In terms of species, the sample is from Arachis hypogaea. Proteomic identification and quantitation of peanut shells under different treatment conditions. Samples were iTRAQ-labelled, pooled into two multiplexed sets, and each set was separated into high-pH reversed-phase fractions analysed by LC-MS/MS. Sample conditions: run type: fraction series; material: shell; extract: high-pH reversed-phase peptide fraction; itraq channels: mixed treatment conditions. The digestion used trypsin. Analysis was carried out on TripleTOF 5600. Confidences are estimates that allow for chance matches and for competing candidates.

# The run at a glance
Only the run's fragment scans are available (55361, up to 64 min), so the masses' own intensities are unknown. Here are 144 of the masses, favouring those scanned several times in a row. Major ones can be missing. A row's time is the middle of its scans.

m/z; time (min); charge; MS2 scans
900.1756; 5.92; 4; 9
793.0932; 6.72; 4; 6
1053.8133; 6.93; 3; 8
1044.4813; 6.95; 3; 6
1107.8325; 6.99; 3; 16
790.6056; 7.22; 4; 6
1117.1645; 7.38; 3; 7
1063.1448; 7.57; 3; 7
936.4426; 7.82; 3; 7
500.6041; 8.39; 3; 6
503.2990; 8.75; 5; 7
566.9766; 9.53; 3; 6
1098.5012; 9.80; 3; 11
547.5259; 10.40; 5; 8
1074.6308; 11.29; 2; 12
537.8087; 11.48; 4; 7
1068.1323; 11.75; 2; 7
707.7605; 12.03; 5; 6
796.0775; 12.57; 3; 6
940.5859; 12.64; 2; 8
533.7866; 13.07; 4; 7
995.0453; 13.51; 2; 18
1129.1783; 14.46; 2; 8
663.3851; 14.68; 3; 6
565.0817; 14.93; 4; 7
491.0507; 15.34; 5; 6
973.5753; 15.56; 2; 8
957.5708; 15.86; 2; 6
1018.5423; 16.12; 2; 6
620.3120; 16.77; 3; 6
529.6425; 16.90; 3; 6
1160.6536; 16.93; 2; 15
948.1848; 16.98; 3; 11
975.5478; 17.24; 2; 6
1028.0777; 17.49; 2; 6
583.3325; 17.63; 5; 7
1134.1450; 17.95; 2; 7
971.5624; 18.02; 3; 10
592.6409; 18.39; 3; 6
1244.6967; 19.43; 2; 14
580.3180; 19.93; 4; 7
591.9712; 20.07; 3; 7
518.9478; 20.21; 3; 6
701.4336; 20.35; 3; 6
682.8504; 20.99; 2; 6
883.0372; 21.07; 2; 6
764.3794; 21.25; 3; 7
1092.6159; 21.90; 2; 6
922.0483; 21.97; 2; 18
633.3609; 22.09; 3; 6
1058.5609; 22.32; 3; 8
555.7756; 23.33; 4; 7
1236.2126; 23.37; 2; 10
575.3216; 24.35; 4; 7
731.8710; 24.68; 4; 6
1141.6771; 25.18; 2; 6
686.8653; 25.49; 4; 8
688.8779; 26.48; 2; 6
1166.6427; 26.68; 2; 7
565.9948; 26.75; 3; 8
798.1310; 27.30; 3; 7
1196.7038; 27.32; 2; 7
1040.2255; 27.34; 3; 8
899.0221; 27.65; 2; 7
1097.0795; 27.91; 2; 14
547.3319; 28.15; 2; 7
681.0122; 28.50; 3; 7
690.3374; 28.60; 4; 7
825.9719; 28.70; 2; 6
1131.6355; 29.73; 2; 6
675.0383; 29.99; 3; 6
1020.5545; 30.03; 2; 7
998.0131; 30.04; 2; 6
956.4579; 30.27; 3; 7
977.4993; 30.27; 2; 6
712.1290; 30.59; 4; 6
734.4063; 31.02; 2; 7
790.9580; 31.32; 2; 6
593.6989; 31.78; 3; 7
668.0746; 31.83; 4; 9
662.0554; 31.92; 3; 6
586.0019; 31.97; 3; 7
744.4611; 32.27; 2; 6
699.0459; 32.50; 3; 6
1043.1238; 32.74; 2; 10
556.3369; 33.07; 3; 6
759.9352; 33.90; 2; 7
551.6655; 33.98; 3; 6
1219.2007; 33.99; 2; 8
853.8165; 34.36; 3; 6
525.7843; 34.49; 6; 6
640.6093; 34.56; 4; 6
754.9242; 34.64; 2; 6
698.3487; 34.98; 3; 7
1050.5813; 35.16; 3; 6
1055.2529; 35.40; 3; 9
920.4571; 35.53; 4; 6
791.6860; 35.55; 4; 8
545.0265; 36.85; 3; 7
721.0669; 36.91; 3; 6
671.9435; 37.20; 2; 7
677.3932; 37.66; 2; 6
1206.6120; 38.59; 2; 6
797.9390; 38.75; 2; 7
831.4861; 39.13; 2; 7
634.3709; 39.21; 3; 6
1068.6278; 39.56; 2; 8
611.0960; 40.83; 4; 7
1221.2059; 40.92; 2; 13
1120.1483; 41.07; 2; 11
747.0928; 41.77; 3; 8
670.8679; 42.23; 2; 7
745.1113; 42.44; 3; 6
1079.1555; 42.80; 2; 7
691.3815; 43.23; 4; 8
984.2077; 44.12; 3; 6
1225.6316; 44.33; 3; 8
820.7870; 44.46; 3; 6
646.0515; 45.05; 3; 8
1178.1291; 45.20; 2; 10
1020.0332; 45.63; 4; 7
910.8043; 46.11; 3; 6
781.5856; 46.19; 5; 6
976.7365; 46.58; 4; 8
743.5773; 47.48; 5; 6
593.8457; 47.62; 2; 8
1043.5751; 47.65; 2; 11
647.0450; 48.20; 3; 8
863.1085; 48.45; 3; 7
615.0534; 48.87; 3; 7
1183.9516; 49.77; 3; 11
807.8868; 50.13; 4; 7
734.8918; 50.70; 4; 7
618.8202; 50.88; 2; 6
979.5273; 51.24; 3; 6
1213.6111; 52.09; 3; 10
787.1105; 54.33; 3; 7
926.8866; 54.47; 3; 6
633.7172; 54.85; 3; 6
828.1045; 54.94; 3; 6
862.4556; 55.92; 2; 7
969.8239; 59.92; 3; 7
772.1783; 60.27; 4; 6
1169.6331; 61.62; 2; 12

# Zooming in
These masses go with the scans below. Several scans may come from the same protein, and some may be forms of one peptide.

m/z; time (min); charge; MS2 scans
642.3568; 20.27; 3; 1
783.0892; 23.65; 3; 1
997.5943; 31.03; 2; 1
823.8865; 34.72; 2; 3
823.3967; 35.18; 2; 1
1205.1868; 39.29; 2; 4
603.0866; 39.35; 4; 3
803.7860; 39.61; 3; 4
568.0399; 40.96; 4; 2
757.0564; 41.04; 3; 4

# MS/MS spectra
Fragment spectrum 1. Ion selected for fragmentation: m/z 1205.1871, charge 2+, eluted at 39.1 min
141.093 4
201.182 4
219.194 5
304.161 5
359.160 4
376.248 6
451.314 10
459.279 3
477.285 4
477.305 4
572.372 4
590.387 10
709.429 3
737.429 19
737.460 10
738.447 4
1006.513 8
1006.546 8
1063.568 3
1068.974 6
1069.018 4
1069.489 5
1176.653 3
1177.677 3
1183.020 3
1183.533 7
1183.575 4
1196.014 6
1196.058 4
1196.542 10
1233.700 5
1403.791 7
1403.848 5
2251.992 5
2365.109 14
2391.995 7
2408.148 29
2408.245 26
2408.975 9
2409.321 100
Best hit: [iTRAQ8plex]-ATLFPGDGIGPEIAESVK[iTRAQ8plex], probability 0.99
Peaks accounted for: 451.314: y1, 737.460: b4, 590.387: b3, 1006.546: b7, 1403.791: y11, 376.248: b1, 1233.700: b10, 477.305: b2, 572.372: b3-H2O, 459.279: b2-H2O, 1176.653: b9, 1063.568: b8

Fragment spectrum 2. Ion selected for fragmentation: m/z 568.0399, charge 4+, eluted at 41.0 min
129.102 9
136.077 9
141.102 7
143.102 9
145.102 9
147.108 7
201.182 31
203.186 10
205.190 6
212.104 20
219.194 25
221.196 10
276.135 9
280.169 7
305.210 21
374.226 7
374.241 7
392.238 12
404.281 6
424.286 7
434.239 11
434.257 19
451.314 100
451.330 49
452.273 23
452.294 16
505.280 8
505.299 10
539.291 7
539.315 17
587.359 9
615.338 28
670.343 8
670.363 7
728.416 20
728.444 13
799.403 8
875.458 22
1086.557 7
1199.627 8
Best hit: [iTRAQ8plex]-SFMETFQEVAESQK[iTRAQ8plex], probability 0.90
Peaks accounted for: 451.314: y1, 539.315: b2, 392.238: b1, 799.403: b4, 539.291: y7-NH3 2+, 670.363: b3

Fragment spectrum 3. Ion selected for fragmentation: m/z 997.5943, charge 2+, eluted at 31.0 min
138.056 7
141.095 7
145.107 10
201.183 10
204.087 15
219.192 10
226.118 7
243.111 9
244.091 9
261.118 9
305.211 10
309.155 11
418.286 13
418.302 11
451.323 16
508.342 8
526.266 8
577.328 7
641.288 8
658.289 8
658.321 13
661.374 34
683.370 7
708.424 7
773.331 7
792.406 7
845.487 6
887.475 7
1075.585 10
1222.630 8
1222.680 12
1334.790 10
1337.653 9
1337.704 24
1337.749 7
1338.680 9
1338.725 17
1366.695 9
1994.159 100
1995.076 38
Best hit: [iTRAQ8plex]-IQN[Deamidated]AILNTIAEGK[iTRAQ8plex], probability 0.60; or [iTRAQ8plex]-IQ[Deamidated]NAILNTIAEGK[iTRAQ8plex], probability 0.15; or [iTRAQ8plex]-IQNAILN[Deamidated]TIAEGK[iTRAQ8plex], probability 0.15; or [iTRAQ8plex]-IQNAILNTIAEGK[iTRAQ8plex] isolated at M+1, probability 0.05
Peaks accounted for, taking the likeliest candidate: 661.374: b3, 451.323: y1, 418.302: b1, 508.342: y2, 708.424: y4, 845.487: b5

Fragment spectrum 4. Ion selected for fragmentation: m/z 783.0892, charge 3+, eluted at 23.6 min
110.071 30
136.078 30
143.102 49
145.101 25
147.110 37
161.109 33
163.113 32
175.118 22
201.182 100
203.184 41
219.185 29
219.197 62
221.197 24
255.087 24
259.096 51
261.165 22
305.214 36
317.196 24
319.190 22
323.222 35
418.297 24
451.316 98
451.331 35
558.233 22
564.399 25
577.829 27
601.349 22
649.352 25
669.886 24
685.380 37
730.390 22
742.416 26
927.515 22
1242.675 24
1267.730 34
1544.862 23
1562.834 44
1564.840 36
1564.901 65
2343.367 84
Best hit: unidentified

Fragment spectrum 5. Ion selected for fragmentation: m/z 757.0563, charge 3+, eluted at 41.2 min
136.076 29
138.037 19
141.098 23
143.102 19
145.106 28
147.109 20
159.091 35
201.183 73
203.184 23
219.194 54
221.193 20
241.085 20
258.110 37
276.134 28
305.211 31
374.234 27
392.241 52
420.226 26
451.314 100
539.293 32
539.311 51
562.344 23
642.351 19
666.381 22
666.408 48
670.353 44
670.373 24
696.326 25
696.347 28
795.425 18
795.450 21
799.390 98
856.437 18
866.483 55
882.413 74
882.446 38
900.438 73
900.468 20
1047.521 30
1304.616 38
The same neutral mass as scan 2, in a different charge state and at about the same time. The peaks in common include that scan's b1, b2, b3, b4 and y1.
Best hit: [iTRAQ8plex]-SFMETFQEVAESQK[iTRAQ8plex], probability 0.99
Peaks accounted for: 451.314: y1, 799.390: b4, 900.438: b5, 866.483: y5, 392.241: b1, 539.311: b2, 666.408: y3, 670.353: b3, 882.446: b5-H2O, 1304.616: b8, 539.293: y7-NH3 2+, 305.211: whole tag, 1047.521: b6, 276.134: int FQ, 562.344: y2-NH3, 795.450: y4, 642.351: a3

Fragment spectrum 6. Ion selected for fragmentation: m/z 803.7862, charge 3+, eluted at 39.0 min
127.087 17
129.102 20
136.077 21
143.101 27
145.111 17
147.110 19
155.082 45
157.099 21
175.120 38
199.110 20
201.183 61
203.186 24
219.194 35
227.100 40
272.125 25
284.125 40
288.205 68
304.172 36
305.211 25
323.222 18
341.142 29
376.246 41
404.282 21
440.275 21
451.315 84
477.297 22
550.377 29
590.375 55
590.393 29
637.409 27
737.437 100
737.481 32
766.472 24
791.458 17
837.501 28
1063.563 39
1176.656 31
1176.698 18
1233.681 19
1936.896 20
Same neutral mass as scan 1, at another charge and at about the same time. The peaks in common include that scan's b1, b2, b3, b8, b9, b10 and y1.
Best hit: [iTRAQ8plex]-ATLFPGDGIGPEIAESVK[iTRAQ8plex], probability 0.99
Peaks accounted for: 737.437: b4, 451.315: y1, 590.375: b3, 376.246: b1, 1063.563: b8, 1176.656: b9, 550.377: y2, 837.501: y5, 637.409: y3, 305.211: whole tag, 766.472: y4, 477.297: b2, 1233.681: b10, 1176.698: y8

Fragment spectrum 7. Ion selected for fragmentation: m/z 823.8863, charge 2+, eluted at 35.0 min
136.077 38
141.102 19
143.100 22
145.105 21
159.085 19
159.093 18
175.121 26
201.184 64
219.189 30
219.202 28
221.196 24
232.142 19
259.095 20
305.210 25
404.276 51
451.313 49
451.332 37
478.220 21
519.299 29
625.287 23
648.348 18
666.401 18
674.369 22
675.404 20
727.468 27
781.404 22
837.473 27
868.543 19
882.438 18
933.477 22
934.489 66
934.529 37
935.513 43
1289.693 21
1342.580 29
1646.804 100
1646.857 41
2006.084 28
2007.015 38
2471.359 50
Best hit: [iTRAQ8plex]-VDFDWGFQDGR isolated at M+1, probability 0.40; or [iTRAQ8plex]-VDFDWGFQ[Deamidated]DGR, probability 0.20
The extra dalton could be deamidation or an isotope peak.
Peaks accounted for, taking the likeliest candidate: 404.276: b1, 519.299: b2, 175.121: y1, 305.210: whole tag, 781.404: b4, 232.142: y2, 159.093: imm W

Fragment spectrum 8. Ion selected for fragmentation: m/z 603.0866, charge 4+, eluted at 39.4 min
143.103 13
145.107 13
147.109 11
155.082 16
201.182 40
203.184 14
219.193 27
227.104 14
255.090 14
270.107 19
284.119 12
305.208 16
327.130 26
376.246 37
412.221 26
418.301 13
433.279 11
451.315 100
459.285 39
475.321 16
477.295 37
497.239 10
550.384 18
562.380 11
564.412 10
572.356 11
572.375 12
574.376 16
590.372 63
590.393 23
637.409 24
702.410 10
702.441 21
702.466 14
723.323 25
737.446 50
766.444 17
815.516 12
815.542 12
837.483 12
Same neutral mass as scan 6, in a different charge state and at about the same time. Recurring here: that scan's b1, b2, b3, b4, y1, y2, y3 and y5.
Best hit: [iTRAQ8plex]-ATLFPGDGIGPEIAESVK[iTRAQ8plex], probability 0.99
Peaks accounted for: 451.315: y1, 590.372: b3, 737.446: b4, 459.285: b2-H2O, 376.246: b1, 477.295: b2, 327.130: int PGDG, 637.409: y3, 270.107: int PGD, 550.384: y2, 766.444: y4, 305.208: whole tag, 155.082: int PG, 572.375: b3-H2O, 837.483: y5, 562.380: a3, 702.410: y11 2+

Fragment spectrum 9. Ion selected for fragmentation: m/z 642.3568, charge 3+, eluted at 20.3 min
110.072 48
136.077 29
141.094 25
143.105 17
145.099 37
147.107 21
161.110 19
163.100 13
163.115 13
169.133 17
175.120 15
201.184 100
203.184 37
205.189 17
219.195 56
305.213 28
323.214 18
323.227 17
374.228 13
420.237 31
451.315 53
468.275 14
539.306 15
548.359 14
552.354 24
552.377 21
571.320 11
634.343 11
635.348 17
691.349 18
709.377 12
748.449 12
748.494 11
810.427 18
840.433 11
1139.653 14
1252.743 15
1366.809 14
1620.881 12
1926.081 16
Best hit: [iTRAQ8plex]-SFTSTSFDPVTK[iTRAQ8plex], probability 0.65
Peaks accounted for: 451.315: y1, 305.213: whole tag, 810.427: b5-H2O, 539.306: b2, 709.377: b4-H2O, 634.343: y9-H2O 2+, 748.494: y4

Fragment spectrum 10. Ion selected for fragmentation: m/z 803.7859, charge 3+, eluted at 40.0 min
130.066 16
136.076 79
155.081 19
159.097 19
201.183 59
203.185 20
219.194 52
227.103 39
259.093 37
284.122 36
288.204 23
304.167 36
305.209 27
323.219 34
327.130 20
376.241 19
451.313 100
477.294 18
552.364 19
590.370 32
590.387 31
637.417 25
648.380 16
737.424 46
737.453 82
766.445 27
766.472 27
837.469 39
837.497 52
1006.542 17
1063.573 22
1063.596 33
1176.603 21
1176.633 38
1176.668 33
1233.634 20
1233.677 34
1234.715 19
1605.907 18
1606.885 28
Same precursor as scan 6. Recurring here: that scan's b4, b8, b9, b10, y1, y3, y4 and y5.
Best hit: [iTRAQ8plex]-ATLFPGDGIGPEIAESVK[iTRAQ8plex], probability 0.99
Peaks accounted for: 451.313: y1, 737.453: b4, 837.497: y5, 284.122: int GPE, 1233.677: b10, 1176.668: b9, 590.387: b3, 766.472: y4, 637.417: y3, 1063.573: b8, 327.130: int PGDG, 477.294: b2, 1006.542: b7

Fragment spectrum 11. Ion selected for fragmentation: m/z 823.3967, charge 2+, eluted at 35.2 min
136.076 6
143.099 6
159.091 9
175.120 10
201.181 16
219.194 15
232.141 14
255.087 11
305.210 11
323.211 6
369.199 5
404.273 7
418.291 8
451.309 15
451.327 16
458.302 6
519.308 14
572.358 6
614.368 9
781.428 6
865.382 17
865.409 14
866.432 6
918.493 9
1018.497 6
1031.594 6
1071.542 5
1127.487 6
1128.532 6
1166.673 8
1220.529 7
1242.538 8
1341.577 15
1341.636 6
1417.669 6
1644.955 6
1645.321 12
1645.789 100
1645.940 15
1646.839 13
Best hit: [iTRAQ8plex]-VDFDWGFQDGR, probability 0.99
Peaks accounted for: 1645.789: precursor, 865.382: y7, 232.141: y2, 519.308: b2, 305.210: whole tag, 175.120: y1, 159.091: imm W, 1242.538: y10, 404.273: b1, 1127.487: y9

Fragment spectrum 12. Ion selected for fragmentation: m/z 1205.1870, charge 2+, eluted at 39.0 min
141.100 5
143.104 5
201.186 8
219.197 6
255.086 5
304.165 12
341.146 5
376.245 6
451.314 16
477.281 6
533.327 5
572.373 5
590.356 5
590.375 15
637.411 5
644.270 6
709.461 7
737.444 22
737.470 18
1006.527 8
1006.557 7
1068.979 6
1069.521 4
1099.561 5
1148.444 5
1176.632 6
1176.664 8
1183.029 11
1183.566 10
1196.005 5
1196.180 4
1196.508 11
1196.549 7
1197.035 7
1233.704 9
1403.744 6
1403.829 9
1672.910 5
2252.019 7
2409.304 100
Same precursor as scan 1 and at about the same time. Shared peaks include scan 1's b1, b3, b4, b7, b9 and y1.
Best hit: [iTRAQ8plex]-ATLFPGDGIGPEIAESVK[iTRAQ8plex], probability 0.90
Peaks accounted for: 737.444: b4, 451.314: y1, 590.375: b3, 1233.704: y9, 1403.829: y11, 1176.664: b9, 1006.557: b7, 376.245: b1, 572.373: b3-H2O, 637.411: y3, 1672.910: y14, 1196.180: precursor-H2O 2+

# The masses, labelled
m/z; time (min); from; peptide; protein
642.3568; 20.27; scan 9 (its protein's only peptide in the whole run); [iTRAQ8plex]-SFTSTSFDPVTK[iTRAQ8plex] (uncertain); Peptidylprolyl isomerase (A0A444ZAN9), if the peptide is right (rests on one peptide)
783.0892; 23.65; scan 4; unknown; -
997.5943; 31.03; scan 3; [iTRAQ8plex]-IQN[Deamidated]AILNTIAEGK[iTRAQ8plex] (modification uncertain); a variant or close relative of Isopropylmalate dehydrogenase-like domain-containing protein (A0A445E6U6)
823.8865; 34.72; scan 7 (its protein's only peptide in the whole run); [iTRAQ8plex]-VDFDWGFQDGR isolated at M+1 (only a guess); Nuclear cap-binding protein subunit 2 (A0A445BXG8), if the peptide is right (rests on one peptide)
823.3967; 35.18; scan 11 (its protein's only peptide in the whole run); [iTRAQ8plex]-VDFDWGFQDGR; Nuclear cap-binding protein subunit 2 (A0A445BXG8) (rests on one peptide)
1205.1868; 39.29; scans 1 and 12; [iTRAQ8plex]-ATLFPGDGIGPEIAESVK[iTRAQ8plex]; Isopropylmalate dehydrogenase-like domain-containing protein (A0A445E6U6)
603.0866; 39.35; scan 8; [iTRAQ8plex]-ATLFPGDGIGPEIAESVK[iTRAQ8plex]; Isopropylmalate dehydrogenase-like domain-containing protein (A0A445E6U6)
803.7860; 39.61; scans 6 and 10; [iTRAQ8plex]-ATLFPGDGIGPEIAESVK[iTRAQ8plex]; Isopropylmalate dehydrogenase-like domain-containing protein (A0A445E6U6)
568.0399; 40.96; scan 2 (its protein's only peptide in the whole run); [iTRAQ8plex]-SFMETFQEVAESQK[iTRAQ8plex]; RanBD1 domain-containing protein (A0A444XUA6) (rests on one peptide)
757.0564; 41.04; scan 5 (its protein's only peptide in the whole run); [iTRAQ8plex]-SFMETFQEVAESQK[iTRAQ8plex]; RanBD1 domain-containing protein (A0A444XUA6) (rests on one peptide)

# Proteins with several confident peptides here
- Scans 1, 3, 6, 8, 10 and 12: 2 peptides of Isopropylmalate dehydrogenase-like domain-containing protein (Ahy_A02g005503, A0A445E6U6) or of its close relatives.